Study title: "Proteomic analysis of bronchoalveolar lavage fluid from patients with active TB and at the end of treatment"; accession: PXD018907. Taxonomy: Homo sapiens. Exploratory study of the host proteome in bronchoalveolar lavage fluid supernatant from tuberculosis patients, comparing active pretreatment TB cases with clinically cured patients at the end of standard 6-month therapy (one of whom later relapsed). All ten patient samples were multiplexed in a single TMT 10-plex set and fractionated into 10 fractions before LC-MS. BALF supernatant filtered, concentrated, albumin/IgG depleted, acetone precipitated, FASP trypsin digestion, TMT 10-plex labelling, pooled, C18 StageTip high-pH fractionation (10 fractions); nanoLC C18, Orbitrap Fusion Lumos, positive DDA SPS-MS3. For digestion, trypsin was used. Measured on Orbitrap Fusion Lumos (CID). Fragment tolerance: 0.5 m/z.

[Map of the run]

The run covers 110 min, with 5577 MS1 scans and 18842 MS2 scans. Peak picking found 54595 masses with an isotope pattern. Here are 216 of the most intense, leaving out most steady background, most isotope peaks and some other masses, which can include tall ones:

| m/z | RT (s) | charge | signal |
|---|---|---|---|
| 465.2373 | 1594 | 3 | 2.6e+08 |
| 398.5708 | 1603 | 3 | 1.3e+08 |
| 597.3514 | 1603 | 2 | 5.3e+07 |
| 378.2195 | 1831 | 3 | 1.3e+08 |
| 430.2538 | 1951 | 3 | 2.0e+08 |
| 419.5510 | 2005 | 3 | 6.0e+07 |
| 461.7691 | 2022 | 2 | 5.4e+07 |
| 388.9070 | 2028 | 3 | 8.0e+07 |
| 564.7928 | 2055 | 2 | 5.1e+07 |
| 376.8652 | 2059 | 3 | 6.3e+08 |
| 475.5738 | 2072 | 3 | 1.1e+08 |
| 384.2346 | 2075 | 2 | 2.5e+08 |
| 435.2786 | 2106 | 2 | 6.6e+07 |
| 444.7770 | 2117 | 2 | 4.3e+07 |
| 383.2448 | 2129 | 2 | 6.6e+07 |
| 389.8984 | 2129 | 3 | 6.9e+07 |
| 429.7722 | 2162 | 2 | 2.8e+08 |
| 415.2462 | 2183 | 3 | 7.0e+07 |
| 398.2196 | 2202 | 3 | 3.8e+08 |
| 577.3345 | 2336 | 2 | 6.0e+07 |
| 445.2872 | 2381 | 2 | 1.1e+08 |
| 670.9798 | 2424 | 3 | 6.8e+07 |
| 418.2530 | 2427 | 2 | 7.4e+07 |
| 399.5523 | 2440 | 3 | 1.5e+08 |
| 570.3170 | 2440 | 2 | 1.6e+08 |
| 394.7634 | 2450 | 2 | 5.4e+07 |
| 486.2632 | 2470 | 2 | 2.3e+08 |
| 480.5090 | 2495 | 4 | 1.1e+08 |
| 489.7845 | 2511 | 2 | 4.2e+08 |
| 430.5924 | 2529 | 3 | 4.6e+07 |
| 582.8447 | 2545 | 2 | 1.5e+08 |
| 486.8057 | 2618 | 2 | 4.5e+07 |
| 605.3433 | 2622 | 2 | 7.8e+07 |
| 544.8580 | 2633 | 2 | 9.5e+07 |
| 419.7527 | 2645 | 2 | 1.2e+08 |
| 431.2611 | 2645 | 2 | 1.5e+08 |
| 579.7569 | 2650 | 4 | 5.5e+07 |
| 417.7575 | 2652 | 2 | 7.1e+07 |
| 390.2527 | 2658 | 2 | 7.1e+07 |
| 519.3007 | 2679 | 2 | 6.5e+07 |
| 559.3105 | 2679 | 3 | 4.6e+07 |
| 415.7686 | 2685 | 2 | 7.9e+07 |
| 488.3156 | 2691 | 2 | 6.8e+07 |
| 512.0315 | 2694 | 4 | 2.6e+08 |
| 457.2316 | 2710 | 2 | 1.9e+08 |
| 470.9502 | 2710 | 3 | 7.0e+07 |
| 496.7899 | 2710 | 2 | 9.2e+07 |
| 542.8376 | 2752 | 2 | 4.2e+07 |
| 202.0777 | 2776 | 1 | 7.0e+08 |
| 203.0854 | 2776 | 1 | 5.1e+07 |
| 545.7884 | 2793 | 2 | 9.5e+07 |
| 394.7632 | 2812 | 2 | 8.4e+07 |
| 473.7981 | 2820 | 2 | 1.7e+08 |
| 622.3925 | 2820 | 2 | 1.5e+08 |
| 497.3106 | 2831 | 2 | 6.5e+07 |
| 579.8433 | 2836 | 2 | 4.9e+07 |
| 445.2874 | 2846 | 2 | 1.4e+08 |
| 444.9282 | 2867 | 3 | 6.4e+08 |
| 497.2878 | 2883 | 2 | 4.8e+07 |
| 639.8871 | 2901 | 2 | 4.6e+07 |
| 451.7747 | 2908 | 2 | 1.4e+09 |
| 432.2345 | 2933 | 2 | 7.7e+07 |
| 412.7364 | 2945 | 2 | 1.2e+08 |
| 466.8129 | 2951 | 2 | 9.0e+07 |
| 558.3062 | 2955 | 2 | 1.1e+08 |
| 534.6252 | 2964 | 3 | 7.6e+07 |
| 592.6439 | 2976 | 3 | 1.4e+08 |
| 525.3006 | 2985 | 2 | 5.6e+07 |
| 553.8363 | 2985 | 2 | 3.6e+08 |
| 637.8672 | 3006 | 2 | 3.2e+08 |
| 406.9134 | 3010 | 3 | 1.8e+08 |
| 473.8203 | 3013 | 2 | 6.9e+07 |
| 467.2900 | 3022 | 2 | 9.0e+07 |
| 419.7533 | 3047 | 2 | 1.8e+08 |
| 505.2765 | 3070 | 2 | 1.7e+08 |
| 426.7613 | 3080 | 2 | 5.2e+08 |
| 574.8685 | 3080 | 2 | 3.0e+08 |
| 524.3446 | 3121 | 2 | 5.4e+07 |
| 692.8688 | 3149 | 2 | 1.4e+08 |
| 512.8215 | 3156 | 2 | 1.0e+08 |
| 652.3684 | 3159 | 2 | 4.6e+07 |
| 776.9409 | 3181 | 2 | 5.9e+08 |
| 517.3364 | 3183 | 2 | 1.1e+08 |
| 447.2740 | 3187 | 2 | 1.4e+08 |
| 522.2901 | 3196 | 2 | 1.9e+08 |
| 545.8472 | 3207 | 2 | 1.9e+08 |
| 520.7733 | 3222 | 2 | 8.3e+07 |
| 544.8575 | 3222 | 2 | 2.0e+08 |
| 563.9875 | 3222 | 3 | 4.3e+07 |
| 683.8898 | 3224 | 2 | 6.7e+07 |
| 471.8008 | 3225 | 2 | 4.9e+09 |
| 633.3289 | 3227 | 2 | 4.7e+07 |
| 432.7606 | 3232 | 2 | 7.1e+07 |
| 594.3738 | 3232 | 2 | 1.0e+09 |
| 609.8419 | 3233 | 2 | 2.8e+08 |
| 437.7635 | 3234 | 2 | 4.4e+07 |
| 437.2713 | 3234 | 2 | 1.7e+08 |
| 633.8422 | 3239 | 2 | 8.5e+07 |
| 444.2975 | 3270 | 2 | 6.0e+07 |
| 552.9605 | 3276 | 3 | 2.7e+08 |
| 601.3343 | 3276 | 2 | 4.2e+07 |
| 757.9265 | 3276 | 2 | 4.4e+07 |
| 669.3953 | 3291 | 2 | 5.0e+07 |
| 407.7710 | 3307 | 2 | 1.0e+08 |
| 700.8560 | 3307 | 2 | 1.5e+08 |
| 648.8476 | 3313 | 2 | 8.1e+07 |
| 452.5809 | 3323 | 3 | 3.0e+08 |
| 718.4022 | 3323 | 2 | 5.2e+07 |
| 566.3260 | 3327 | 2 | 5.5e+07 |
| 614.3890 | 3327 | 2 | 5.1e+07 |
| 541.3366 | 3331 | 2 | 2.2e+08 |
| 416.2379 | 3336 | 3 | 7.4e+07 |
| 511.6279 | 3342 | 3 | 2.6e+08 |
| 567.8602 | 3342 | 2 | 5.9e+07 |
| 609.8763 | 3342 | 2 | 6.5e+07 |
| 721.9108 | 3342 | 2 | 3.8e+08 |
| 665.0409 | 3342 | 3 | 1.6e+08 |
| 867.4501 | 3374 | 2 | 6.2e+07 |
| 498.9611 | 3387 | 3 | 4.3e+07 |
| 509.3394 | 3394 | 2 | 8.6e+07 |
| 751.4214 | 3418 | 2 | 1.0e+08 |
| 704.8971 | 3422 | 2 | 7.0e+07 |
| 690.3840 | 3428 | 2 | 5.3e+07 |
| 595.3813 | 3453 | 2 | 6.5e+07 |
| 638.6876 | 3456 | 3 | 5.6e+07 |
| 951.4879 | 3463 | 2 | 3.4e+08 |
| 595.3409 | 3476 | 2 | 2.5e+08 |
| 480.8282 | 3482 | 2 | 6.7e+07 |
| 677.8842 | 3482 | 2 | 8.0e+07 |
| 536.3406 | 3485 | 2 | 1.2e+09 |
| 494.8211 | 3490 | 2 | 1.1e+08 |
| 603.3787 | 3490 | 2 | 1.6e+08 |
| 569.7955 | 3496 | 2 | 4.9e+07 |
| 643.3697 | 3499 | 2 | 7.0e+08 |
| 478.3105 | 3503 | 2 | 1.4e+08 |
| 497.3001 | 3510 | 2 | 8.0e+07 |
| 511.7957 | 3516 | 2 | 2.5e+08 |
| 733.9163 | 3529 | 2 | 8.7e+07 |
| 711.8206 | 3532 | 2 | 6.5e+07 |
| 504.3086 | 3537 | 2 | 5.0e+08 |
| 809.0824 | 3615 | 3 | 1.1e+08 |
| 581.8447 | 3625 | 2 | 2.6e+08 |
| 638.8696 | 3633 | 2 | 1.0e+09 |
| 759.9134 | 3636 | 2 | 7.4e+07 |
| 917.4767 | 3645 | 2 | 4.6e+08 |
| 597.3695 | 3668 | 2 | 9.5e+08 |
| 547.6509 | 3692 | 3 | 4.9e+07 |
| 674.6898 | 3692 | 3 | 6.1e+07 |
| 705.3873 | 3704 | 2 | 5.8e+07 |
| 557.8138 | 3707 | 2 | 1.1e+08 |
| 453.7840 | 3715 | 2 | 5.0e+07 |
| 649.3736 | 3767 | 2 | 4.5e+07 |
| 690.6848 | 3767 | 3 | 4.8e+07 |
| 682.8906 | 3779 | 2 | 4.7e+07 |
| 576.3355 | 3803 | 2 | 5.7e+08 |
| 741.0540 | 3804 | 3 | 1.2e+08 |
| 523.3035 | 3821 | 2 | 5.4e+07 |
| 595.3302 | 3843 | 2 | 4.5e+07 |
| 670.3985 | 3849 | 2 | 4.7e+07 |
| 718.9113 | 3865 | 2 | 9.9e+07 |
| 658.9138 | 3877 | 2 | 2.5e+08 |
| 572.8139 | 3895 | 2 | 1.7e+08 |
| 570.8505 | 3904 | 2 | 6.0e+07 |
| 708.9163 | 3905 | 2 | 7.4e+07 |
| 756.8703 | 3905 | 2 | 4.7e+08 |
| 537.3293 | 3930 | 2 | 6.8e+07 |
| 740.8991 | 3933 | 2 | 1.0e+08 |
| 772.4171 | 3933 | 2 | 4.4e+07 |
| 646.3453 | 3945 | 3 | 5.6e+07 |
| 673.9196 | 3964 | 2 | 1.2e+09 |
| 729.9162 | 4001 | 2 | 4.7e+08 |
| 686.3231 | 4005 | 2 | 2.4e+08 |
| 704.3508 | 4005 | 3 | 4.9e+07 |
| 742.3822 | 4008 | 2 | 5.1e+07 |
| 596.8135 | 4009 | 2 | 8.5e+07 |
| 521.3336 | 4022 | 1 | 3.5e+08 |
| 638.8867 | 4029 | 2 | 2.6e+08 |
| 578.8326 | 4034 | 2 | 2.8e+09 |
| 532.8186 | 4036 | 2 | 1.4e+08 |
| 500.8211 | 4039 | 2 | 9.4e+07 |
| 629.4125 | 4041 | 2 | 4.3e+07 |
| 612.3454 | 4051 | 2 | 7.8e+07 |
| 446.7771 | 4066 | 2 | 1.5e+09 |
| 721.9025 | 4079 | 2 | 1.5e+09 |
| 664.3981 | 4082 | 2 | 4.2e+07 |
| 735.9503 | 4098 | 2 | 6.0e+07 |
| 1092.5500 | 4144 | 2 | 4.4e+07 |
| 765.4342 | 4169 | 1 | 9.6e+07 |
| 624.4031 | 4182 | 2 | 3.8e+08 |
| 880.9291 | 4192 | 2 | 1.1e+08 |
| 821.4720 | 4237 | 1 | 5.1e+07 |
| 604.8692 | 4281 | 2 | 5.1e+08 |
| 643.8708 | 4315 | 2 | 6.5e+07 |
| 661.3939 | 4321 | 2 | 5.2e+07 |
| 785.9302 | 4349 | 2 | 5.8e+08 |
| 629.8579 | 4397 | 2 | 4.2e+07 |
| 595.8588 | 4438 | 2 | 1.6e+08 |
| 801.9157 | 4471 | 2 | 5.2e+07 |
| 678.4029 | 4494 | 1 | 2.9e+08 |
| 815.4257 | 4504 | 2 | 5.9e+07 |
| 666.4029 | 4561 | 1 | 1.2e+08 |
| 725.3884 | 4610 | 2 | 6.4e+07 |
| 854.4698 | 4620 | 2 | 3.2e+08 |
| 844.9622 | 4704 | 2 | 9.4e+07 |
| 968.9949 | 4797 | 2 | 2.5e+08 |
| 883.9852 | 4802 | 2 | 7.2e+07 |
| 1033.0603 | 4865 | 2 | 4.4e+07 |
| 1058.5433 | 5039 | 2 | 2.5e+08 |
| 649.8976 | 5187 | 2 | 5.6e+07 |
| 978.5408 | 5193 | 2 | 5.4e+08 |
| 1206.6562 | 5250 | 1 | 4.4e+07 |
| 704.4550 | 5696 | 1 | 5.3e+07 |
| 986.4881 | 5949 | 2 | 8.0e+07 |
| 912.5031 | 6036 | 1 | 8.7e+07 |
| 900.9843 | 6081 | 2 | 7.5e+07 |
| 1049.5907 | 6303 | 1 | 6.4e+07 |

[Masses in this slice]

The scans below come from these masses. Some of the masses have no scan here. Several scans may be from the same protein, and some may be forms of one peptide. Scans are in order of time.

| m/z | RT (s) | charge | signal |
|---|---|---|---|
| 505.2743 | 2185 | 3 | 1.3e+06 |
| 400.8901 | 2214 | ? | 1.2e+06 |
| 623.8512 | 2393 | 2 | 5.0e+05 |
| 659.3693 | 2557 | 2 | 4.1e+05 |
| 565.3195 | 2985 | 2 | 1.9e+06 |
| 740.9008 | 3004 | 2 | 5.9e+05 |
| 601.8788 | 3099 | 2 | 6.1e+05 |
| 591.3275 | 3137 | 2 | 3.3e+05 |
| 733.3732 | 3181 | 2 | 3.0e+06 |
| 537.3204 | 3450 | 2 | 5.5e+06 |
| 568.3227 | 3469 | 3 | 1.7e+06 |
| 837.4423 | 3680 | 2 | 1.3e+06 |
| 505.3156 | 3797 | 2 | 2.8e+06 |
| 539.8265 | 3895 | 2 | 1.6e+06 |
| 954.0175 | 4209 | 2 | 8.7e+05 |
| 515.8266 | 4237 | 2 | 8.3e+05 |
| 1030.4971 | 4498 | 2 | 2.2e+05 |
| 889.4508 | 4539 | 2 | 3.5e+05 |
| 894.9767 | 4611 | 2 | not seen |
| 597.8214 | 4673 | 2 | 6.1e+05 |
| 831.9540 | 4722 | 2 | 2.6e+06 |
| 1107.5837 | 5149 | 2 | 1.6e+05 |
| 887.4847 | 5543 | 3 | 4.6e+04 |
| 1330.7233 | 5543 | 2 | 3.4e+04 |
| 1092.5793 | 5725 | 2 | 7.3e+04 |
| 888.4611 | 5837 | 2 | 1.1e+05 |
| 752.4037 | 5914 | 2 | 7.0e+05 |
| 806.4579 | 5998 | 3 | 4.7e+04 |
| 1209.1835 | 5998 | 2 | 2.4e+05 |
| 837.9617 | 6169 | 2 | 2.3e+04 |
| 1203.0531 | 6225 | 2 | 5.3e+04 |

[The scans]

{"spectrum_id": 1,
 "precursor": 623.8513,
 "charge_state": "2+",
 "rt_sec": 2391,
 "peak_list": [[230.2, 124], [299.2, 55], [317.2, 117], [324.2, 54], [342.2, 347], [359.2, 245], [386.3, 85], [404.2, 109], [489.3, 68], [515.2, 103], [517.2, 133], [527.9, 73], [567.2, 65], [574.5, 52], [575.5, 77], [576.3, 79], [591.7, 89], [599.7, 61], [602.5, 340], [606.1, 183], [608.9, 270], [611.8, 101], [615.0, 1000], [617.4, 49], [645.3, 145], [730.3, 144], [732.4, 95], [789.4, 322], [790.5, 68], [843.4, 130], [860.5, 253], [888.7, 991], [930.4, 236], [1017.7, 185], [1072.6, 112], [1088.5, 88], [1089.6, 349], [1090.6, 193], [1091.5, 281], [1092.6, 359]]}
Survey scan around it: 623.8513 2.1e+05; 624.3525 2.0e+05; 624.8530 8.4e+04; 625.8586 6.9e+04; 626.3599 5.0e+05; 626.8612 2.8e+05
Assignment: (tmt)-SQSISGVPSR (fairly high, 90%) or (tmt)-SSQISGVPSR (very low, 10%)
Source protein: Immunoglobulin kappa variable 6D-21 (IGKV6D-21, A0A0A0MT36) (or a close relative)
Peak annotations (top candidate): p-H2O++ = 615.0; b(7)+ = 888.7; y(3)-NH3+ = 342.2; y(6)+ = 602.5; b(6)+ = 789.4; a(7)+ = 860.5; y(3)+ = 359.2; y(9)+ = 930.4; b(4)+ = 645.3; b(1)+ = 317.2; b(9)+ = 1072.6; y(5)+ or b(3)-NH3+ = 515.2; b(5)+ = 732.4; b(6)+ isotope = 790.5; a(4)+ = 617.4

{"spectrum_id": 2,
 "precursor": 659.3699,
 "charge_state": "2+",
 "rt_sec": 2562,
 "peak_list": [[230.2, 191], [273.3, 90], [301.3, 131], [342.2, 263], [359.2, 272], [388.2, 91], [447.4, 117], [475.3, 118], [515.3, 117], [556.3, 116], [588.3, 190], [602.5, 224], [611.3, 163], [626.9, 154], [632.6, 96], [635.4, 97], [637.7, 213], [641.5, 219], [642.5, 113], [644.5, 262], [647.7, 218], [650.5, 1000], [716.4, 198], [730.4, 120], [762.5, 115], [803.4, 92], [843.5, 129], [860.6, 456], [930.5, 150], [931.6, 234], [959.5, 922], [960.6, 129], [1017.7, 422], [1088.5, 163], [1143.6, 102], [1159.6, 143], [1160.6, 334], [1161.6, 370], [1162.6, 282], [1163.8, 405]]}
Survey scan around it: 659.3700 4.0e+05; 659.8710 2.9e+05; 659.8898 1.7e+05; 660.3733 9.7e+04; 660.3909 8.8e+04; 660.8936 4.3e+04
Against scan 1, the neutral mass is about 71.04 Da heavier. The peaks in common include that scan's y(3)+, y(6)+ and y(9)+. Moved by the same mass: scan 1's b(1)+ to 388.2 (b(2)+ here), b(4)+ to 716.4 (b(5)+ here), b(5)+ to 803.4 (b(6)+ here), b(6)+ to 860.6 (b(7)+ here), b(7)+ to 959.5 (b(8)+ here).
Assignment: (tmt)-ASQSISGVPSR (high, 98%)
Source protein: Immunoglobulin kappa variable 6D-21 (IGKV6D-21, A0A0A0MT36) (or a close relative)
Peak annotations: p-H2O++ = 650.5; b(8)+ = 959.5; b(7)+ = 860.6; y(10)+ = 1017.7; y(3)+ = 359.2; y(3)-NH3+ = 342.2; a(8)+ = 931.6; y(6)+ = 602.5; b(5)+ = 716.4; y(9)+ = 930.5; b(1)+ = 301.3; b(7)-NH3+ = 843.5; b(8)+ isotope = 960.6; y(5)+ = 515.3; b(10)+ = 1143.6; b(6)+ = 803.4; b(2)+ = 388.2; a(1)+ = 273.3

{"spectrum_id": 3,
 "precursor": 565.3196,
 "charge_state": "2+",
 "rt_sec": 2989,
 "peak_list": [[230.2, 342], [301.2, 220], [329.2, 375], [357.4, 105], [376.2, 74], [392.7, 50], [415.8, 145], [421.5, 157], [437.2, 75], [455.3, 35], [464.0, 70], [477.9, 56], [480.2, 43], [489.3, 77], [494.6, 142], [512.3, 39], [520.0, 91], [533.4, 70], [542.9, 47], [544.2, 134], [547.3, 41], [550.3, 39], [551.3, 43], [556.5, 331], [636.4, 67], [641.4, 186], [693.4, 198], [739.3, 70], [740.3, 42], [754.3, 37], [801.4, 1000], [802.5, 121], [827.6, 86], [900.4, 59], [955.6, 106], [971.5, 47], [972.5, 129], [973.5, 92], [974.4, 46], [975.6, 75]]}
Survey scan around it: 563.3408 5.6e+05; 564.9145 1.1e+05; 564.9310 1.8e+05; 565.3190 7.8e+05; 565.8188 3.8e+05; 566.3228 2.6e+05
Assignment: (tmt)-VPSQWQR (fairly high, 85%)
Source protein: Cathepsin S (CTSS, P25774)
Peak annotations: y(6)+ = 801.4; b(1)+ = 329.2; p-H2O++ = 556.5; a(1)+ = 301.2; b(4)+ = 641.4; y(6)+ isotope = 802.5; b(6)+ = 955.6; b(5)+ = 827.6; y(3)+ = 489.3

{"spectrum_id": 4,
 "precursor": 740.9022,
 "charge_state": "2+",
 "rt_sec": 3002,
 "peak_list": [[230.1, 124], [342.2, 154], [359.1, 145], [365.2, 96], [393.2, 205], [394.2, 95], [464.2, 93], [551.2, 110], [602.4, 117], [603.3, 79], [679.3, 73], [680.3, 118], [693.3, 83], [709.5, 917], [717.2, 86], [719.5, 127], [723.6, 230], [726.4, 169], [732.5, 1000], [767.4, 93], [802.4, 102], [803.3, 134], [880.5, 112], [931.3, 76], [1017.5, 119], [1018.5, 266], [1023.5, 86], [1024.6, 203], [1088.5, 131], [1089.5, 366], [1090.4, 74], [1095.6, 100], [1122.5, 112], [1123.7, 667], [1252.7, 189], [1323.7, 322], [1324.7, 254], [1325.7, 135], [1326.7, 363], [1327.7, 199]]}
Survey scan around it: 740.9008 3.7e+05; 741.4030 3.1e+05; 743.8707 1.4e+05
Compared with scan 2, the neutral mass is about 163.06 Da heavier. The peaks in common include scan 2's y(3)+, y(6)+ and y(10)+. Moved by the same mass: scan 2's b(1)+ to 464.2 (b(2)+ here), b(2)+ to 551.2 (b(3)+ here), b(7)+ to 1023.5 (b(8)+ here), b(8)+ to 1122.5 (b(9)+ here).
Assignment: (tmt)-YASQSISGVPSR (high, 99%)
Source protein: Immunoglobulin kappa variable 6D-21 (IGKV6D-21, A0A0A0MT36) (or a close relative)
Peak annotations: b(1)+ = 393.2; y(3)-NH3+ = 342.2; y(3)+ = 359.1; y(11)+ = 1088.5; y(10)+ = 1017.5; y(6)+ = 602.4; b(9)+ = 1122.5; b(3)+ = 551.2; y(8)+ = 802.4; a(1)+ = 365.2; b(2)+ = 464.2; b(8)+ = 1023.5; b(4)+ = 679.3

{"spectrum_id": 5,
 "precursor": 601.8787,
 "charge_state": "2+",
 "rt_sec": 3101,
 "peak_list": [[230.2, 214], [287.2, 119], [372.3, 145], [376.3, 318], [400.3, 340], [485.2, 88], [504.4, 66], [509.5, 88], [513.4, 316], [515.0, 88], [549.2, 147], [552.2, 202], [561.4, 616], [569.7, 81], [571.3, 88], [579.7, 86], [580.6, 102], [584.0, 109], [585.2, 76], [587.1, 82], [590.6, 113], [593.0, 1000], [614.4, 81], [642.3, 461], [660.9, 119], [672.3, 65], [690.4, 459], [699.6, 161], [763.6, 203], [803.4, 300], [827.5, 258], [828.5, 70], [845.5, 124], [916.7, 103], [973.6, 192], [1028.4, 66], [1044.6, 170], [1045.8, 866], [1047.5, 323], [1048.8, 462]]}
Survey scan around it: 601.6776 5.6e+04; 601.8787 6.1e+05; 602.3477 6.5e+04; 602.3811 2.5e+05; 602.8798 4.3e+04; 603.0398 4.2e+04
Assignment: (tmt)-GLIEGQK(tmt) (high, 99%)
Source protein: Aldehyde dehydrogenase, dimeric NADP-preferring (ALDH3A1, P30838)
Peak annotations: p-H2O++ = 593.0; y(3)+ = 561.4; b(4)+ = 642.3; y(4)+ = 690.4; b(2)+ = 400.3; y(1)+ = 376.3; b(3)+ = 513.4; y(5)+ = 803.4; b(6)+ = 827.5; a(2)+ = 372.3; b(1)+ = 287.2; y(6)+ = 916.7; a(4)+ = 614.4; b(6)+ isotope = 828.5; y(2)+ = 504.4; y(4)-H2O+ = 672.3

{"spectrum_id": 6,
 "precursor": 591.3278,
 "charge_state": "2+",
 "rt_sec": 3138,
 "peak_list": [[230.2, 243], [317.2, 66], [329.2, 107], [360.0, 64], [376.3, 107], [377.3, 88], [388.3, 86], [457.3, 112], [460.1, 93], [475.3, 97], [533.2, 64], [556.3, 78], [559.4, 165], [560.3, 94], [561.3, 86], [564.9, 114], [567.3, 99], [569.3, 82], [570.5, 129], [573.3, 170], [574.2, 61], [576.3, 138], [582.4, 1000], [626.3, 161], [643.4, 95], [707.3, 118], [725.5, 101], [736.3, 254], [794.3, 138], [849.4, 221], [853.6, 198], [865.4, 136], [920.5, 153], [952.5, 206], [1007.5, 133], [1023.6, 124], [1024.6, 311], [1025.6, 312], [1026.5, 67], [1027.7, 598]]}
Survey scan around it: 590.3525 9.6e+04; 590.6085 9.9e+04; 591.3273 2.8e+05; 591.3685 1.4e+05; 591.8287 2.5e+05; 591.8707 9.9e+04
Assignment: (tmt)-SASFGGLASR (high, 99%)
Source protein: Glutathione synthetase (GSS, P48637)
Peak annotations: p-H2O++ = 582.4; b(6)+ = 736.3; b(7)+ = 849.4; b(8)+ = 920.5; y(8)+ = 794.3; y(9)+ = 865.4; b(9)+ = 1007.5; y(7)+ = 707.3; b(3)-H2O+ = 457.3; b(3)+ = 475.3; b(2)+ = 388.3; b(1)+ = 317.2

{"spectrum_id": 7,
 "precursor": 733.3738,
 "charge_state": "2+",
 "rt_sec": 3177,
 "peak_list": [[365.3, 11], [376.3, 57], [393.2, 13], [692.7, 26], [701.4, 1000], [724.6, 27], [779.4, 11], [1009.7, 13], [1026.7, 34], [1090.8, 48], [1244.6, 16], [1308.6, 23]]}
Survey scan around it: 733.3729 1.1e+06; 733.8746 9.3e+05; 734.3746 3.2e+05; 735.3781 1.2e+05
Assignment: (tmt)-YM(ox)FSSNDK(tmt) (fairly high, 90%)
Source protein: Aldehyde dehydrogenase, dimeric NADP-preferring (ALDH3A1, P30838)
Peak annotations: y(1)+ = 376.3; p-H2O++ = 724.6; b(1)+ = 393.2; a(1)+ = 365.3; y(5)+ = 779.4

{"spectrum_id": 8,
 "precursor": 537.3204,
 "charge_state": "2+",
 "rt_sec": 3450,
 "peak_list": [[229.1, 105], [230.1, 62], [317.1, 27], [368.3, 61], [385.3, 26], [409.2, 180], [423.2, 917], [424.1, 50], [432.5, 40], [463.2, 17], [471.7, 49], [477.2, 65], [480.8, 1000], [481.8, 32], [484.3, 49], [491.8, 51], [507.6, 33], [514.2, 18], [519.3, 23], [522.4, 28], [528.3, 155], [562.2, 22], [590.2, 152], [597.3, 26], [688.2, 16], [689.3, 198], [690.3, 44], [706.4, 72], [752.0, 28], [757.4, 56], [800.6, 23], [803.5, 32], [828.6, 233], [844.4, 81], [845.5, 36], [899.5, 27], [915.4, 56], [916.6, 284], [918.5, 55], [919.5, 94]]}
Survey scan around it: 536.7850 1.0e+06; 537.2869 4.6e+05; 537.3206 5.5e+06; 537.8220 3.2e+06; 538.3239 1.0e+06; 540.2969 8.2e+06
Assignment: (tmt)-SC(cam)LVRPL (high, 99%)
Source protein: Aldehyde dehydrogenase, dimeric NADP-preferring (ALDH3A1, P30838)
Peak annotations: b(5)++ = 423.2; b(4)+ = 689.3; p-H2O++ = 528.3; b(3)+ = 590.2; y(2)+ = 229.1; b(2)+ = 477.2; y(6)+ = 757.4; y(4)+ = 484.3; b(4)+ isotope = 690.3; b(1)+ = 317.1; y(5)+ = 597.3; y(3)+ = 385.3; a(3)+ = 562.2

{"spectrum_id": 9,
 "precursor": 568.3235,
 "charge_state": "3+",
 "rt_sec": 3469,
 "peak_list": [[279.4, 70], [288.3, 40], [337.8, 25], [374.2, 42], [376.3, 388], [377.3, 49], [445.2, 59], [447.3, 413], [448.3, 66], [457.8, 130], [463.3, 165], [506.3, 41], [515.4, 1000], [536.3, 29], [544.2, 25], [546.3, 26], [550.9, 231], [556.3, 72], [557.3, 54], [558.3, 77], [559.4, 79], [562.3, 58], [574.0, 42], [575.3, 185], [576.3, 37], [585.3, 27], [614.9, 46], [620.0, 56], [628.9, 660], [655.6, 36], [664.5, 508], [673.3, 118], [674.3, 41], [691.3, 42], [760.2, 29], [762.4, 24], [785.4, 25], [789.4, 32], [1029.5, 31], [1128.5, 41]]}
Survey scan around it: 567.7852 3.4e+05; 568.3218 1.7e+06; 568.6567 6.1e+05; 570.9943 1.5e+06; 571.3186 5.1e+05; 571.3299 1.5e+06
Assignment: (tmt)-HFASLEDVQAK(tmt) (high, 99%)
Source protein: Serpin B3 (SERPINB3, P29508)
Peak annotations: b(7)++ = 515.4; b(9)++ = 628.9; b(10)++ = 664.5; y(2)+ = 447.3; y(1)+ = 376.3; y(8)-H2O++ = 550.9; y(3)+ = 575.3; b(6)++ = 457.8; y(3)-NH3+ = 558.3; y(2)+ isotope = 448.3; y(1)+ isotope = 377.3; b(8)+ = 1128.5; y(3)++ = 288.3; y(3)+ isotope = 576.3; y(5)+ = 789.4; b(7)+ = 1029.5; b(3)+ = 585.3; y(4)++ = 337.8; b(5)+ = 785.4

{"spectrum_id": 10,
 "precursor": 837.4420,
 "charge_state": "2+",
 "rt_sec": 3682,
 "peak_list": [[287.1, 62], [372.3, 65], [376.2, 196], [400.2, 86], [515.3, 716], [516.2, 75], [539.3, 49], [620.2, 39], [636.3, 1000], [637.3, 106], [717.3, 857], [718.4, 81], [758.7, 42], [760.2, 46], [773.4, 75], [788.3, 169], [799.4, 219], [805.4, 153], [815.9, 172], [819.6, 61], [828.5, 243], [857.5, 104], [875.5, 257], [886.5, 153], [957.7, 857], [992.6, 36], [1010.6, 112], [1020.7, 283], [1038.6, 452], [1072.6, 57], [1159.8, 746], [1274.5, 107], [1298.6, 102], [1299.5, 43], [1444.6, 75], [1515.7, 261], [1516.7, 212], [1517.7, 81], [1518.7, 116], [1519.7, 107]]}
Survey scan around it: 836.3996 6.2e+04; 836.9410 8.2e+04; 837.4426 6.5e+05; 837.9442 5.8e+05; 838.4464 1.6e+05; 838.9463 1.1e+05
Assignment: (tmt)-GIDSDASYPYK(tmt) (high, 99%)
Source protein: Cathepsin S (CTSS, P25774)
Peak annotations: y(3)+ = 636.3; b(5)+ = 717.3; y(6)+ = 957.7; b(3)+ = 515.3; b(8)+ = 1038.6; b(7)+ = 875.5; p-H2O++ = 828.5; y(4)+ = 799.4; y(1)+ = 376.2; b(6)+ = 788.3; y(5)+ = 886.5; y(9)+ = 1274.5; y(3)+ isotope = 637.3; b(7)-H2O+ = 857.5; b(10)+ = 1298.6; b(2)+ = 400.2; b(5)+ isotope = 718.4; b(3)+ isotope = 516.2; a(2)+ = 372.3; b(1)+ = 287.1; y(7)+ = 1072.6; y(2)+ = 539.3; b(10)+ isotope = 1299.5

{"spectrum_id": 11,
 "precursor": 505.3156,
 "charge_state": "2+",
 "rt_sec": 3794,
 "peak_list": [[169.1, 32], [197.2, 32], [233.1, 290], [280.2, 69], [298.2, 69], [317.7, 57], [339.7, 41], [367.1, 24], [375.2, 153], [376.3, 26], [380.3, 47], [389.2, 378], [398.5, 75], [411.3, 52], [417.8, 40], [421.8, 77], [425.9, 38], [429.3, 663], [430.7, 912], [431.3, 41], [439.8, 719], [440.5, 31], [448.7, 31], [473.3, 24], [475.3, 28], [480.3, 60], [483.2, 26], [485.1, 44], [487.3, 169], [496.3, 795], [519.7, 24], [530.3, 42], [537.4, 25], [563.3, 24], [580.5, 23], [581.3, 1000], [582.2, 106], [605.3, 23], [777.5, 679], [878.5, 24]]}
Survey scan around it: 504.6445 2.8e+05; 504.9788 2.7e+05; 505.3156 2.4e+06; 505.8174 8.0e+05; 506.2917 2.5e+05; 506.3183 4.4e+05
Assignment: (tmt)-HLTPVTL (high, 99%)
Source protein: Aldehyde dehydrogenase, dimeric NADP-preferring (ALDH3A1, P30838) (or a close relative)
Peak annotations: b(3)+ = 581.3; p-H2O++ = 496.3; b(6)++ = 439.8; b(5)+ = 777.5; y(4)+ = 429.3; b(5)++ = 389.2; y(2)+ = 233.1; b(3)+ isotope = 582.2; b(2)+ = 480.3; y(4)-H2O+ = 411.3; y(5)+ = 530.3; b(3)-H2O+ = 563.3; b(1)+ = 367.1; b(6)+ = 878.5

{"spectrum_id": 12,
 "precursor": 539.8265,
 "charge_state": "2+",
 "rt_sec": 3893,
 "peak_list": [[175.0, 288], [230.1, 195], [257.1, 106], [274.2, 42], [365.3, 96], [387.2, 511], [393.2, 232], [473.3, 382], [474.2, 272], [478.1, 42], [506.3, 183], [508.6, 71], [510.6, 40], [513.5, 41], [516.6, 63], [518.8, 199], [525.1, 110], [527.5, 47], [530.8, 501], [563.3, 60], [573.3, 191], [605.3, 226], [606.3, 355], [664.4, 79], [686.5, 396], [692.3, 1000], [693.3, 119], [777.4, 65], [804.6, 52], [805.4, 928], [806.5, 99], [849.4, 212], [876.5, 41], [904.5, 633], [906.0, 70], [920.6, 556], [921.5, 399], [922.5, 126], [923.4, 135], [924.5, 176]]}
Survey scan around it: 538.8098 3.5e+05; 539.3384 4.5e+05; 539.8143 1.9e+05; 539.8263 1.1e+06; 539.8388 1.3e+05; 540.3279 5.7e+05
Assignment: (tmt)-YLGELVR (low, 50%) or (tmt)-YLGEIVR (low, 50%)
Source protein: Hexokinase-3 (HK3, P52790) (or a close relative)
Peak annotations (top candidate): b(4)+ = 692.3; b(5)+ = 805.4; b(6)+ = 904.5; y(3)+ = 387.2; p-H2O++ = 530.8; y(6)+ = 686.5; y(1)+ = 175.0; b(1)+ = 393.2; y(5)+ = 573.3; b(2)+ = 506.3; b(4)+ isotope = 693.3; y(2)-NH3+ = 257.1; b(5)+ isotope = 806.5; a(1)+ = 365.3; a(4)+ = 664.4; a(5)+ = 777.4; b(3)+ = 563.3; y(2)+ = 274.2; a(6)+ = 876.5

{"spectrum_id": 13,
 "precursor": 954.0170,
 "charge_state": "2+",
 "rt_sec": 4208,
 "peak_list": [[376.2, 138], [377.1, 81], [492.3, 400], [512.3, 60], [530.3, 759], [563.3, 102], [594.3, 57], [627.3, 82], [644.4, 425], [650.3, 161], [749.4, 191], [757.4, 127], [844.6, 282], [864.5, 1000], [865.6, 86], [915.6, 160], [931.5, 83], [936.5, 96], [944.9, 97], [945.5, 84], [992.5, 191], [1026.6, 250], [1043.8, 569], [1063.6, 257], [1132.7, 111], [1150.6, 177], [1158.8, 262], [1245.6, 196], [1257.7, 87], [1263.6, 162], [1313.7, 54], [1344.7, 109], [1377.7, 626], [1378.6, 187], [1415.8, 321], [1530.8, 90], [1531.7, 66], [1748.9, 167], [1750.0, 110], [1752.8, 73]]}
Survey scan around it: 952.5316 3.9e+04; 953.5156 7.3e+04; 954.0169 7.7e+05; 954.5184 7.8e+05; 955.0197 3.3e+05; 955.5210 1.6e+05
Assignment: (tmt)-FDASVDQASINPGK(tmt) (high, 99%)
Source protein: Hexokinase-3 (HK3, P52790)
Peak annotations: b(6)+ = 864.5; y(3)+ = 530.3; b(11)+ = 1377.7; y(8)+ = 1043.8; y(4)+ = 644.4; b(2)+ = 492.3; y(12)+ = 1415.8; y(6)+ = 844.6; y(9)+ = 1158.8; b(8)+ = 1063.6; y(8)-NH3+ = 1026.6; b(10)-H2O+ = 1245.6; b(7)+ = 992.5; b(5)+ = 749.4; b(11)+ isotope = 1378.6; b(9)+ = 1150.6; b(10)+ = 1263.6; b(4)+ = 650.3; y(7)+ = 915.6; y(1)+ = 376.2; y(5)+ = 757.4; b(9)-H2O+ = 1132.7; y(11)+ = 1344.7; b(3)+ = 563.3; p-H2O++ = 944.9; y(13)+ = 1530.8; y(10)+ = 1257.7; b(6)+ isotope = 865.6; y(4)-NH3+ = 627.3; b(13)+ = 1531.7; y(3)-H2O+ = 512.3

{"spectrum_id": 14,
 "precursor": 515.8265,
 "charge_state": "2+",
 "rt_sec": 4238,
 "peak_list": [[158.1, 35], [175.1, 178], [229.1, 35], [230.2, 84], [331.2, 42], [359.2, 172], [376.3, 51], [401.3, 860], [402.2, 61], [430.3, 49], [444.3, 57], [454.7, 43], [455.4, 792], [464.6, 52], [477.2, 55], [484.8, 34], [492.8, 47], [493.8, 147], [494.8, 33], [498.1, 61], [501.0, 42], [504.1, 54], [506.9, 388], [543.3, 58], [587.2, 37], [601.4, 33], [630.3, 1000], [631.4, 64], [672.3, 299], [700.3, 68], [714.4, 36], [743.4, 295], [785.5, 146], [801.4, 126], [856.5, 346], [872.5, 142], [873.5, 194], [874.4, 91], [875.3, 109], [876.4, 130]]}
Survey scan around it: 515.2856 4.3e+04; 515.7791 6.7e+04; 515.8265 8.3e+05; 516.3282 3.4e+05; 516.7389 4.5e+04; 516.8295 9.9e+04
Assignment: no confident match

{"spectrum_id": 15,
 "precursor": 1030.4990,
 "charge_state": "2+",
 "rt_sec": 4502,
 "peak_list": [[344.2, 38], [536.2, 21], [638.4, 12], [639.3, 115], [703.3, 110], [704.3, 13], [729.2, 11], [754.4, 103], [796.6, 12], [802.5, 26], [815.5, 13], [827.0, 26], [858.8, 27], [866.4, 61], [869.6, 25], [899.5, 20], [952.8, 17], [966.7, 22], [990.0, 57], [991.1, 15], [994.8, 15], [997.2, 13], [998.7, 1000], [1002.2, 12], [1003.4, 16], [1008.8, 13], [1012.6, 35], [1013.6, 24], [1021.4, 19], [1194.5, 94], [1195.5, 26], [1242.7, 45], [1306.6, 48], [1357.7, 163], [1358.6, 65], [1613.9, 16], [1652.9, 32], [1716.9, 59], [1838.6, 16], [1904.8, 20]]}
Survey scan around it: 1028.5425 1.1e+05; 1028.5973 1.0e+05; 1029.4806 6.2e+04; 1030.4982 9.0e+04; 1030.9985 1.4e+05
Assignment: (tmt)-NPM(ox)DYPVEDAFC(cam)K(tmt) (fairly high, 95%) or (tmt)-NP(ox)MDYPVEDAFC(cam)K(tmt) (very low, 5%)
Source protein: Retinoic acid-induced protein 3 (GPRC5A, Q8NFJ5)
Peak annotations (top candidate): y(6)+ = 998.7; y(9)+ = 1357.7; b(4)+ = 703.3; y(4)+ = 754.4; y(8)+ = 1194.5; y(9)+ isotope = 1358.6; b(5)+ = 866.4; y(12)+ = 1716.9; b(9)+ = 1306.6; b(1)+ = 344.2; y(12)++ = 858.8; y(8)+ isotope = 1195.5; y(5)+ = 869.6; y(2)+ = 536.2; b(4)+ isotope = 704.3

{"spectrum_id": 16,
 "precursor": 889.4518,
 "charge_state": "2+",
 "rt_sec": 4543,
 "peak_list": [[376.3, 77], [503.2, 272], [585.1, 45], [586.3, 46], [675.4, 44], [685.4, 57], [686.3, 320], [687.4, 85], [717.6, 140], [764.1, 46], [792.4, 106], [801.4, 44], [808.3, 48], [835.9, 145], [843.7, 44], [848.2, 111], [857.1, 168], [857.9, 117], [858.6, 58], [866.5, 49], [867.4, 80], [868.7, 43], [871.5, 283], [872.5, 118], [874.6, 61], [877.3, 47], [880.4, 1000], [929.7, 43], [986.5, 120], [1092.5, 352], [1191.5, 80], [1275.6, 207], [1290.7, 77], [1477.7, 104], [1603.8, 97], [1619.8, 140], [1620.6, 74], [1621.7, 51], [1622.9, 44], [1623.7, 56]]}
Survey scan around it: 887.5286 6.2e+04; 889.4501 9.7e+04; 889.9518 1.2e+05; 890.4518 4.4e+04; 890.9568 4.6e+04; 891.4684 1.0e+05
Assignment: (tmt)-ASDC(cam)EGQDVVSLLR (high, 99%)
Source protein: Hexokinase-3 (HK3, P52790)
Peak annotations: p-H2O++ = 880.4; b(8)+ = 1092.5; y(6)+ = 686.3; b(3)+ = 503.2; y(11)+ = 1275.6; y(9)+ = 986.5; b(5)+ = 792.4; y(13)+ = 1477.7; b(13)+ = 1603.8; y(6)+ isotope = 687.4; b(9)+ = 1191.5; b(10)+ = 1290.7; y(7)+ = 801.4; y(8)+ = 929.7

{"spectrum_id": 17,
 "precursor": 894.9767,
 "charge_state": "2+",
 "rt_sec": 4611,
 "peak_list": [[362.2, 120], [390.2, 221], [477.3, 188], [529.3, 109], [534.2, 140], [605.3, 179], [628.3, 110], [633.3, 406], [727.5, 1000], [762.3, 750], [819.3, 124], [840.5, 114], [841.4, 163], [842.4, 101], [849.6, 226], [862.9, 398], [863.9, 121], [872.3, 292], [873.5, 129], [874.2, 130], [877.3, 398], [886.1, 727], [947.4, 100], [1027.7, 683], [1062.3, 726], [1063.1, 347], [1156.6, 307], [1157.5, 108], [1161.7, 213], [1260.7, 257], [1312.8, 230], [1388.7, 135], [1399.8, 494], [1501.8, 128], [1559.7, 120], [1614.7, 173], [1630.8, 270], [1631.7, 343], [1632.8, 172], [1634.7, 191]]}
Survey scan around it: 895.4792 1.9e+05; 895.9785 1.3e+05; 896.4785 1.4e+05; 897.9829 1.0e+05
Assignment: (tmt)-C(cam)SGVEGQDVVQLLR (high, 99%)
Source protein: Hexokinase-3 (HK3, P52790)
Peak annotations: y(6)+ = 727.5; b(5)+ = 762.3; p-H2O++ = 886.1; y(9)+ = 1027.7; y(13)+ = 1399.8; b(4)+ = 633.3; y(10)+ = 1156.6; b(10)+ = 1260.7; y(12)+ = 1312.8; b(1)+ = 390.2; b(2)+ = 477.3; a(4)+ = 605.3; b(13)+ = 1614.7; b(3)+ = 534.2; b(11)+ = 1388.7; b(12)+ = 1501.8; b(6)+ = 819.3; a(1)+ = 362.2; y(5)+ or y(11)++ = 628.3; y(4)+ = 529.3; y(10)+ isotope = 1157.5; b(7)+ = 947.4

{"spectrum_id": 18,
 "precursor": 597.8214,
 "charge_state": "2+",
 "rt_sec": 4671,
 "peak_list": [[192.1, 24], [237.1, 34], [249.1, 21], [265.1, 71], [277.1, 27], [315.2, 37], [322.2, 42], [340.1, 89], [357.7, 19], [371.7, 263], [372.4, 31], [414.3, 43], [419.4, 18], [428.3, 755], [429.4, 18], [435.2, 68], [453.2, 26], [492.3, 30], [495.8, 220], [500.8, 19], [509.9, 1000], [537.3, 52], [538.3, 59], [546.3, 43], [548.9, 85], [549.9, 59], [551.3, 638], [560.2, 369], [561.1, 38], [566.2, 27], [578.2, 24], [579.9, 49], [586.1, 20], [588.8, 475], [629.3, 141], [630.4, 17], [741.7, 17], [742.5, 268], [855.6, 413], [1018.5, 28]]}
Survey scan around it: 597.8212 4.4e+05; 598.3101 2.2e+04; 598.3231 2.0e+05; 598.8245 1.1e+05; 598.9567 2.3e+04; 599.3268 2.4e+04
Assignment: (tmt)-FDHILYTG (high, 99%)
Source protein: Aldehyde dehydrogenase, dimeric NADP-preferring (ALDH3A1, P30838)
Peak annotations: b(6)++ = 509.9; b(5)++ = 428.3; p-H2O++ = 588.8; b(5)+ = 855.6; b(7)++ = 560.2; b(4)+ = 742.5; b(4)++ = 371.7; b(3)+ = 629.3; y(3)+ = 340.1; y(4)-H2O+ = 435.2; y(3)-H2O+ = 322.2; b(2)+ = 492.3; b(6)+ = 1018.5; y(5)+ = 566.2; y(4)+ = 453.2; b(3)+ isotope = 630.4

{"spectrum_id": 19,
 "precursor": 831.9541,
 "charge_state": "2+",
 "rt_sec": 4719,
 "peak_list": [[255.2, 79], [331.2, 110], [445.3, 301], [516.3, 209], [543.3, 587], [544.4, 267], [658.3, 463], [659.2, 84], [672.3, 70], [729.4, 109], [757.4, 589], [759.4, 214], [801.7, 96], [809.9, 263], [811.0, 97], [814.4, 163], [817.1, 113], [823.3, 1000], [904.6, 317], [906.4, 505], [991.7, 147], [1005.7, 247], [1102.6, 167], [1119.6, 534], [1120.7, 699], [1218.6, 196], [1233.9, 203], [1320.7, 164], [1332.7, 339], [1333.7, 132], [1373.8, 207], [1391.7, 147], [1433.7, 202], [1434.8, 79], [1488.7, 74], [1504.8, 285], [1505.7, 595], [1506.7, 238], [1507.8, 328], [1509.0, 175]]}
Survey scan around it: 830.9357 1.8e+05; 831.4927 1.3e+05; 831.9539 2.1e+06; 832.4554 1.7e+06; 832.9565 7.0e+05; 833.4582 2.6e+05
Assignment: (tmt)-TNVNVFSELSAPR (high, 99%)
Source protein: Retinoic acid-induced protein 3 (GPRC5A, Q8NFJ5)
Peak annotations: p-H2O++ = 823.3; b(8)+ = 1120.7; b(5)+ = 757.4; y(5)+ = 543.3; y(10)+ = 1119.6; y(8)+ = 906.4; b(4)+ = 658.3; y(12)+ = 1332.7; b(6)+ = 904.6; b(2)+ = 445.3; y(9)+ = 1005.7; y(7)+ = 759.4; a(3)+ = 516.3; b(11)-H2O+ = 1373.8; y(11)+ = 1218.6; b(8)-H2O+ or y(10)-NH3+ = 1102.6; b(10)+ = 1320.7; b(7)+ = 991.7; b(11)+ = 1391.7; y(12)+ isotope = 1333.7; b(1)+ = 331.2; a(5)+ = 729.4; b(4)+ isotope = 659.2; y(2)-NH3+ = 255.2; b(12)+ = 1488.7; y(6)+ = 672.3

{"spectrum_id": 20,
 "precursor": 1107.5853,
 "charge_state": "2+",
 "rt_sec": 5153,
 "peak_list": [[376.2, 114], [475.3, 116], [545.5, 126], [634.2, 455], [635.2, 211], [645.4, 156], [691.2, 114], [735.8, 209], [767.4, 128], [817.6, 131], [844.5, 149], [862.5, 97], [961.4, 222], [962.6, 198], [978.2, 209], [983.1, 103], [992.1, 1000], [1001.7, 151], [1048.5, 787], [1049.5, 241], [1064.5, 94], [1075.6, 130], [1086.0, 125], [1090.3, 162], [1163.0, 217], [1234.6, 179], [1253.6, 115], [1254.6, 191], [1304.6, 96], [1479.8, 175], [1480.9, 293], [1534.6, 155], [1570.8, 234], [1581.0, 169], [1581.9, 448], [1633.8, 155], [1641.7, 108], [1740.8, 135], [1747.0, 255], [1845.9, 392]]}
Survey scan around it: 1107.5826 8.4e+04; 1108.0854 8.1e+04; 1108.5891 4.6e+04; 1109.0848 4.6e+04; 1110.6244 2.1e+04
Assignment: (tmt)-MIAETSSGGVAANDVIVHIT (fairly high, 90%)
Source protein: Aldehyde dehydrogenase, dimeric NADP-preferring (ALDH3A1, P30838)
Peak annotations: b(19)++ = 1048.5; b(6)-H2O+ = 844.5; y(18)+ = 1740.8; b(3)+ = 545.5; b(6)+ = 862.5; b(12)+ = 1304.6

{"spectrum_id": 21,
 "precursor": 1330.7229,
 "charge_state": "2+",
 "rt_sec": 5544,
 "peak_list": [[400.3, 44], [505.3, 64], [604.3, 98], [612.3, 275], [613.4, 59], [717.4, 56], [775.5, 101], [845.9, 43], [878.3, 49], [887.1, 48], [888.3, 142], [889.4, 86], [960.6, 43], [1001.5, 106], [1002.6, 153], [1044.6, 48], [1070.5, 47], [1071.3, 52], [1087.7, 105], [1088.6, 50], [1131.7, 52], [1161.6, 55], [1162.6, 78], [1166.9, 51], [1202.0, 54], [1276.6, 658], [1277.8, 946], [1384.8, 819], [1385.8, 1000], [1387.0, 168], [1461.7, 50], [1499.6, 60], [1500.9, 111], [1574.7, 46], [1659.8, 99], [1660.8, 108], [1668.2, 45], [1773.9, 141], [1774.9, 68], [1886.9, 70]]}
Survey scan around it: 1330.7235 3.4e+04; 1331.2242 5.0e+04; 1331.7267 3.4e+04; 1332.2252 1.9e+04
Assignment: (tmt)-VAPDYILC(cam)DPSIQNQIVEK(tmt) (high, 99%)
Source protein: Aldehyde dehydrogenase, dimeric NADP-preferring (ALDH3A1, P30838)
Peak annotations: y(10)+ = 1384.8; b(9)+ = 1276.6; b(4)+ = 612.3; b(6)+ = 888.3; y(12)+ isotope = 1660.8; b(7)+ = 1001.5; y(7)+ = 1087.7; b(5)+ = 775.5; y(12)+ = 1659.8; y(3)+ = 604.3; b(6)+ isotope = 889.4; y(2)+ = 505.3; b(4)+ isotope = 613.4; y(4)+ = 717.4; b(8)+ = 1161.6; y(7)+ isotope = 1088.6; y(13)++ = 887.1; y(7)-NH3+ = 1070.5; b(2)+ = 400.3

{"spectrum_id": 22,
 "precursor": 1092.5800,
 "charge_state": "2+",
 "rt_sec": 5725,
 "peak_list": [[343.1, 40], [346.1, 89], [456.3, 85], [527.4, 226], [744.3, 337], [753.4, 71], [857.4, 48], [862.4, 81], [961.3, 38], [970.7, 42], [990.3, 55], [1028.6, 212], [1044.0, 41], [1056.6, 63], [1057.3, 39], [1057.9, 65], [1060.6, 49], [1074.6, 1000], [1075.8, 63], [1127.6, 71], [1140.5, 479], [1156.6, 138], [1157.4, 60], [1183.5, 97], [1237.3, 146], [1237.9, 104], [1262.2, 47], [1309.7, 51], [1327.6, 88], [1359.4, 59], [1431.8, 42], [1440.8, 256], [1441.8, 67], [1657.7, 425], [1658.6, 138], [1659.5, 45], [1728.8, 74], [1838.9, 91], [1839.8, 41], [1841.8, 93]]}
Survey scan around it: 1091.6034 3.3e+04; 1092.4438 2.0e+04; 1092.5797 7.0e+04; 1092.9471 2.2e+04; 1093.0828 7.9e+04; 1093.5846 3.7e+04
Assignment: (tmt)-LLAPEC(cam)DVSLIPSVDGGGR (high, 99%)
Source protein: Hexokinase-3 (HK3, P52790)
Peak annotations: y(16)+ = 1657.7; y(8)+ = 744.3; b(11)+ = 1440.8; b(3)+ = 527.4; b(7)+ = 1028.6; y(12)+ = 1156.6; y(16)+ isotope = 1658.6; y(18)+ = 1841.8; b(15)+ = 1838.9; y(4)+ = 346.1; b(10)+ = 1327.6; b(2)+ = 456.3; y(17)+ = 1728.8; b(8)+ = 1127.6; b(5)+ = 753.4; b(11)+ isotope = 1441.8; y(12)+ isotope = 1157.4; b(10)-H2O+ = 1309.7; y(9)+ = 857.4; y(14)+ = 1431.8; y(10)+ = 970.7; b(15)+ isotope = 1839.8; b(1)+ = 343.1

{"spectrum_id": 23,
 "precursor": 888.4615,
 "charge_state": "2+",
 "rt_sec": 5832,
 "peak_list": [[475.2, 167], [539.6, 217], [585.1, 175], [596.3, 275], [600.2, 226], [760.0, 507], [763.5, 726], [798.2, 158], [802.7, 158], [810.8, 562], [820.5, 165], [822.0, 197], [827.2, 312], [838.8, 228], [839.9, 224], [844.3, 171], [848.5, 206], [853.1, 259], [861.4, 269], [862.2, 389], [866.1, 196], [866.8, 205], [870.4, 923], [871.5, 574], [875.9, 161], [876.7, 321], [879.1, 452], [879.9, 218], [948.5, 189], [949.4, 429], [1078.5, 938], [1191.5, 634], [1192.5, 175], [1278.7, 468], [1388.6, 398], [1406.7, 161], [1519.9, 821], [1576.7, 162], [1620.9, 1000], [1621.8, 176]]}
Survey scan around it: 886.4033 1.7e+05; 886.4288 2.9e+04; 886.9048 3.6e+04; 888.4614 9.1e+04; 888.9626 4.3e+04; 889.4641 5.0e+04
Assignment: (tmt)-EQLYWELSQLTH (high, 99%)
Source protein: Mucin-16 (MUC16, Q8WXI7)
Peak annotations: b(11)+ = 1620.9; b(6)+ = 1078.5; b(10)+ = 1519.9; b(4)+ = 763.5; b(7)+ = 1191.5; b(8)+ = 1278.7; p-H2O++ = 879.1; b(5)+ = 949.4; b(9)-H2O+ = 1388.6; y(7)+ = 827.2; b(3)+ = 600.2; b(11)+ isotope = 1621.8; y(5)+ = 585.1; b(7)+ isotope = 1192.5; b(9)+ = 1406.7

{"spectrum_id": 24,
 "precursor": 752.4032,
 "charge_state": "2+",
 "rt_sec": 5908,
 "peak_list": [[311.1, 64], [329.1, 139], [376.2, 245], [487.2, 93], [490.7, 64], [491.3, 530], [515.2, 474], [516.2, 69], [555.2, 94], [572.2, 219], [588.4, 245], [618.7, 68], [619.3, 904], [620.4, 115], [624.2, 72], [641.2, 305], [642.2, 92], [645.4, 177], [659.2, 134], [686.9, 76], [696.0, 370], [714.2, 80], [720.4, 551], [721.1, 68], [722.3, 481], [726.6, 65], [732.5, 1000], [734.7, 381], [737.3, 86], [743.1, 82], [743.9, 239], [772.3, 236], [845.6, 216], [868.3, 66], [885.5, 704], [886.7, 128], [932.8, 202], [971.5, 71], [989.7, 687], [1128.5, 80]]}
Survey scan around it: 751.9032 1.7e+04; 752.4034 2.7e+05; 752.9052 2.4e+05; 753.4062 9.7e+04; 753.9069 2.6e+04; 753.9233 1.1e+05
Assignment: (ac)-ATNWGSLLQDK(tmt) (high, 99%)
Source protein: Glutathione synthetase (GSS, P48637)
Peak annotations: y(4)+ = 732.5; y(3)+ = 619.3; b(8)+ = 885.5; y(7)+ = 989.7; y(2)+ = 491.3; b(4)+ = 515.2; y(10)++ = 696.0; b(6)-H2O+ = 641.2; y(1)+ = 376.2; y(8)++ = 588.4; b(7)+ = 772.3; b(5)+ = 572.2; y(5)+ = 845.6; y(9)++ = 645.4; b(3)+ = 329.1; b(6)+ = 659.2; b(8)+ isotope = 886.7; y(3)+ isotope = 620.4; b(5)-NH3+ = 555.2; a(4)+ = 487.2; b(10)+ = 1128.5; y(10)-H2O++ = 686.9; y(7)-H2O+ = 971.5; b(4)+ isotope = 516.2; b(8)-NH3+ = 868.3; b(3)-H2O+ = 311.1

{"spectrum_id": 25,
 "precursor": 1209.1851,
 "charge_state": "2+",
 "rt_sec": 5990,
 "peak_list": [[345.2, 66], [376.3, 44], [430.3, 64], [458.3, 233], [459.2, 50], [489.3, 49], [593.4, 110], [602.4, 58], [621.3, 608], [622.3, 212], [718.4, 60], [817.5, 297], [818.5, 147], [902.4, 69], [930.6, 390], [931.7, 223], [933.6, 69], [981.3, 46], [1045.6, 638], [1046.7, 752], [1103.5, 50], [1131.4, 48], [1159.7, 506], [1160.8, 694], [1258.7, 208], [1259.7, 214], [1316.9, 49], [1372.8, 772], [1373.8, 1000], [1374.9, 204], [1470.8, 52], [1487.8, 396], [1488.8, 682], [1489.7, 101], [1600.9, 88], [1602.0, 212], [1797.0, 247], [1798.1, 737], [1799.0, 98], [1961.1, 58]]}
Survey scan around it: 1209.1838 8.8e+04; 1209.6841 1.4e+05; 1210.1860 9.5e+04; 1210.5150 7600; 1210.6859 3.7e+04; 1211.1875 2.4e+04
Assignment: (tmt)-DLYPVIN(deam)GGVPETTELLK(tmt) (fairly high, 85%)
Source protein: Aldehyde dehydrogenase, dimeric NADP-preferring (ALDH3A1, P30838)
Peak annotations: y(11)+ = 1372.8; b(7)+ = 1045.6; b(3)+ = 621.3; y(8)+ = 1159.7; y(12)+ = 1487.8; b(6)+ = 930.6; b(5)+ = 817.5; y(15)+ = 1797.0; b(2)+ = 458.3; b(6)+ isotope = 931.7; b(3)+ isotope = 622.3; y(9)+ or b(10)+ = 1258.7; b(5)+ isotope = 818.5; a(3)+ = 593.4; y(13)+ = 1600.9; y(6)+ = 933.6; a(6)+ = 902.4; b(1)+ = 345.2; a(2)+ = 430.3; b(4)+ = 718.4; y(3)+ = 602.4; y(12)-NH3+ = 1470.8; b(2)+ isotope = 459.2; y(2)+ = 489.3; y(1)+ = 376.3

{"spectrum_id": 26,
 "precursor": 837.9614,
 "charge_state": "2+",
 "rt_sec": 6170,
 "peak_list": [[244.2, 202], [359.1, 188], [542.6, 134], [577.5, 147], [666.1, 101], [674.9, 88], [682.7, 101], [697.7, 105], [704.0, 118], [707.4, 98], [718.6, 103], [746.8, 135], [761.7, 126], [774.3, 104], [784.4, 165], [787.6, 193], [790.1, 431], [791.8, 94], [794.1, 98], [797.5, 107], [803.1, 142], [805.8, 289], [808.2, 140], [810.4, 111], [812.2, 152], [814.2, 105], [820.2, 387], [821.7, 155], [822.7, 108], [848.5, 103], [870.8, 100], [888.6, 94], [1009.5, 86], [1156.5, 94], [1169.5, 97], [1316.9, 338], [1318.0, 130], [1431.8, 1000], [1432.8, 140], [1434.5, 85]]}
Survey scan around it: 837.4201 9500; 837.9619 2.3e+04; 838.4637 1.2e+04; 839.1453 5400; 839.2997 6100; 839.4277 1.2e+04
Assignment: (tmt)-YIAPTILTDVDPQ (high, 99%)
Source protein: Aldehyde dehydrogenase, dimeric NADP-preferring (ALDH3A1, P30838)
Peak annotations: b(11)+ = 1431.8; b(10)+ = 1316.9; y(2)+ = 244.2; b(3)+ = 577.5; b(11)+ isotope = 1432.8; b(10)+ isotope = 1318.0; b(6)+ = 888.6

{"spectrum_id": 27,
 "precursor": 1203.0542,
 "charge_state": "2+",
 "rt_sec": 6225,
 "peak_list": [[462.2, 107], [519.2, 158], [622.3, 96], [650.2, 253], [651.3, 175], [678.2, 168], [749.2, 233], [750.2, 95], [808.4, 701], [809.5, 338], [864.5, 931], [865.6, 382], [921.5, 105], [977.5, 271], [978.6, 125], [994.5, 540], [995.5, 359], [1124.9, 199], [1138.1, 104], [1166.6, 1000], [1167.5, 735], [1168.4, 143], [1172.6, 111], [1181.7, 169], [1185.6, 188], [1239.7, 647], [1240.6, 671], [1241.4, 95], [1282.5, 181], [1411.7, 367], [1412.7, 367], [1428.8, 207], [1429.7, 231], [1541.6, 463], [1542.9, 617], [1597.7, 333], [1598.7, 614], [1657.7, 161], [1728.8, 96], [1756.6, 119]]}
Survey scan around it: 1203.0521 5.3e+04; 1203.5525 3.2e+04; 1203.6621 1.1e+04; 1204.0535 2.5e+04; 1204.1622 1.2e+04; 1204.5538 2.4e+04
Assignment: (tmt)-TMGMVDIFN(deam)GDADLSGMTGSR (high, 98%)
Source protein: Serpin B3 (SERPINB3, P29508)
Peak annotations: y(12)+ = 1166.6; b(6)+ = 864.5; y(12)+ isotope = 1167.5; y(8)+ = 808.4; b(9)+ = 1239.7; y(10)+ = 994.5; y(15)+ = 1541.6; b(6)+ isotope = 865.6; b(11)+ = 1411.7; b(11)+ isotope = 1412.7; y(10)+ isotope = 995.5; y(8)+ isotope = 809.5; b(13)+ = 1597.7; b(7)+ = 977.5; b(4)+ = 650.2; b(5)+ = 749.2; y(14)+ isotope = 1429.7; y(14)+ = 1428.8; y(7)-NH3+ = 678.2; b(3)+ = 519.2; b(7)+ isotope = 978.6; b(2)+ = 462.2; a(4)+ = 622.3; b(5)+ isotope = 750.2

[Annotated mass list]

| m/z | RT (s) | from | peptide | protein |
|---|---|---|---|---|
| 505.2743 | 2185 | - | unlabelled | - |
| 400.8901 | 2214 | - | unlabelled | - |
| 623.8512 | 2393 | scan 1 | (tmt)-SQSISGVPSR | IGKV6D-21 (or a close relative) |
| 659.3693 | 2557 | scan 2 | (tmt)-ASQSISGVPSR | IGKV6D-21 (or a close relative) |
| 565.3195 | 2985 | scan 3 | (tmt)-VPSQWQR | CTSS |
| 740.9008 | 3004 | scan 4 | (tmt)-YASQSISGVPSR | IGKV6D-21 (or a close relative) |
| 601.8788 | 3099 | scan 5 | (tmt)-GLIEGQK(tmt) | ALDH3A1 |
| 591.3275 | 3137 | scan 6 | (tmt)-SASFGGLASR | GSS |
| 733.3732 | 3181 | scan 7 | (tmt)-YM(ox)FSSNDK(tmt) | ALDH3A1 |
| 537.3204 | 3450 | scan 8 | (tmt)-SC(cam)LVRPL | ALDH3A1 |
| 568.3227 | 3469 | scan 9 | (tmt)-HFASLEDVQAK(tmt) | SERPINB3 |
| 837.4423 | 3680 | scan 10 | (tmt)-GIDSDASYPYK(tmt) | CTSS |
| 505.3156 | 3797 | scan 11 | (tmt)-HLTPVTL | ALDH3A1 (or a close relative) |
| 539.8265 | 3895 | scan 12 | (tmt)-YLGELVR (I or L uncertain) | HK3 (or a close relative) |
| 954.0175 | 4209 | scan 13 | (tmt)-FDASVDQASINPGK(tmt) | HK3 |
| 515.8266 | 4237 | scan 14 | unlabelled | - |
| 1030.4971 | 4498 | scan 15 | (tmt)-NPM(ox)DYPVEDAFC(cam)K(tmt) (site uncertain) | GPRC5A |
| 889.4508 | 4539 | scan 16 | (tmt)-ASDC(cam)EGQDVVSLLR | HK3 |
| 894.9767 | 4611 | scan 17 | (tmt)-C(cam)SGVEGQDVVQLLR | HK3 |
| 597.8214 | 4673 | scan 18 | (tmt)-FDHILYTG | ALDH3A1 |
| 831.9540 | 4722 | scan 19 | (tmt)-TNVNVFSELSAPR | GPRC5A |
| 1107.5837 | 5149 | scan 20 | (tmt)-MIAETSSGGVAANDVIVHIT | ALDH3A1 |
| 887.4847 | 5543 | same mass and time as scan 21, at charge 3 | (tmt)-VAPDYILC(cam)DPSIQNQIVEK(tmt) | ALDH3A1 |
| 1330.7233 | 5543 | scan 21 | (tmt)-VAPDYILC(cam)DPSIQNQIVEK(tmt) | ALDH3A1 |
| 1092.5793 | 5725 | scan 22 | (tmt)-LLAPEC(cam)DVSLIPSVDGGGR | HK3 |
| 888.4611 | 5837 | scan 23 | (tmt)-EQLYWELSQLTH | MUC16 |
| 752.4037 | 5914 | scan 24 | (ac)-ATNWGSLLQDK(tmt) | GSS |
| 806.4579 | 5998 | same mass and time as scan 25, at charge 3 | (tmt)-DLYPVIN(deam)GGVPETTELLK(tmt) | ALDH3A1 |
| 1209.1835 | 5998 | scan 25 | (tmt)-DLYPVIN(deam)GGVPETTELLK(tmt) | ALDH3A1 |
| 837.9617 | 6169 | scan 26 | (tmt)-YIAPTILTDVDPQ | ALDH3A1 |
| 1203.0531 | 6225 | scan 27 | (tmt)-TMGMVDIFN(deam)GDADLSGMTGSR | SERPINB3 |

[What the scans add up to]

- Scans 1, 2 and 4: 3 peptides of Immunoglobulin kappa variable 6D-21 (IGKV6D-21, A0A0A0MT36). These scans cover residues 69-80 of its 114 residues. Each could also come from a close relative.
- Scans 3 and 10: 2 peptides of Cathepsin S (CTSS, P25774). These scans cover residues 97-103 and 197-207 of its 331 residues.
- Scans 5, 7, 8, 11, 18, 20, 21, 25 and 26: 9 peptides of Aldehyde dehydrogenase, dimeric NADP-preferring (ALDH3A1, P30838). These scans cover residues 161-178, 181-188, 203-209, 245-263, 296-302, 315-327, 365-372, 377-396 and 427-433 of its 453 residues. 1 of the peptides could also come from a close relative.
- Scans 6 and 24: 2 peptides of Glutathione synthetase (GSS, P48637). These scans cover residues 2-12 and 149-158 of its 474 residues.
- Scans 9 and 27: 2 peptides of Serpin B3 (SERPINB3, P29508). These scans cover residues 220-230 and 301-321 of its 390 residues.
- Scans 12, 13, 16, 17 and 22: 5 peptides of Hexokinase-3 (HK3, P52790). These scans cover residues 190-203, 314-320, 446-464, 631-644 and 731-744 of its 923 residues. 1 of the peptides could also come from a close relative.
- Scans 15 and 19: 2 peptides of Retinoic acid-induced protein 3 (GPRC5A, Q8NFJ5). These scans cover residues 160-172 and 273-285 of its 357 residues.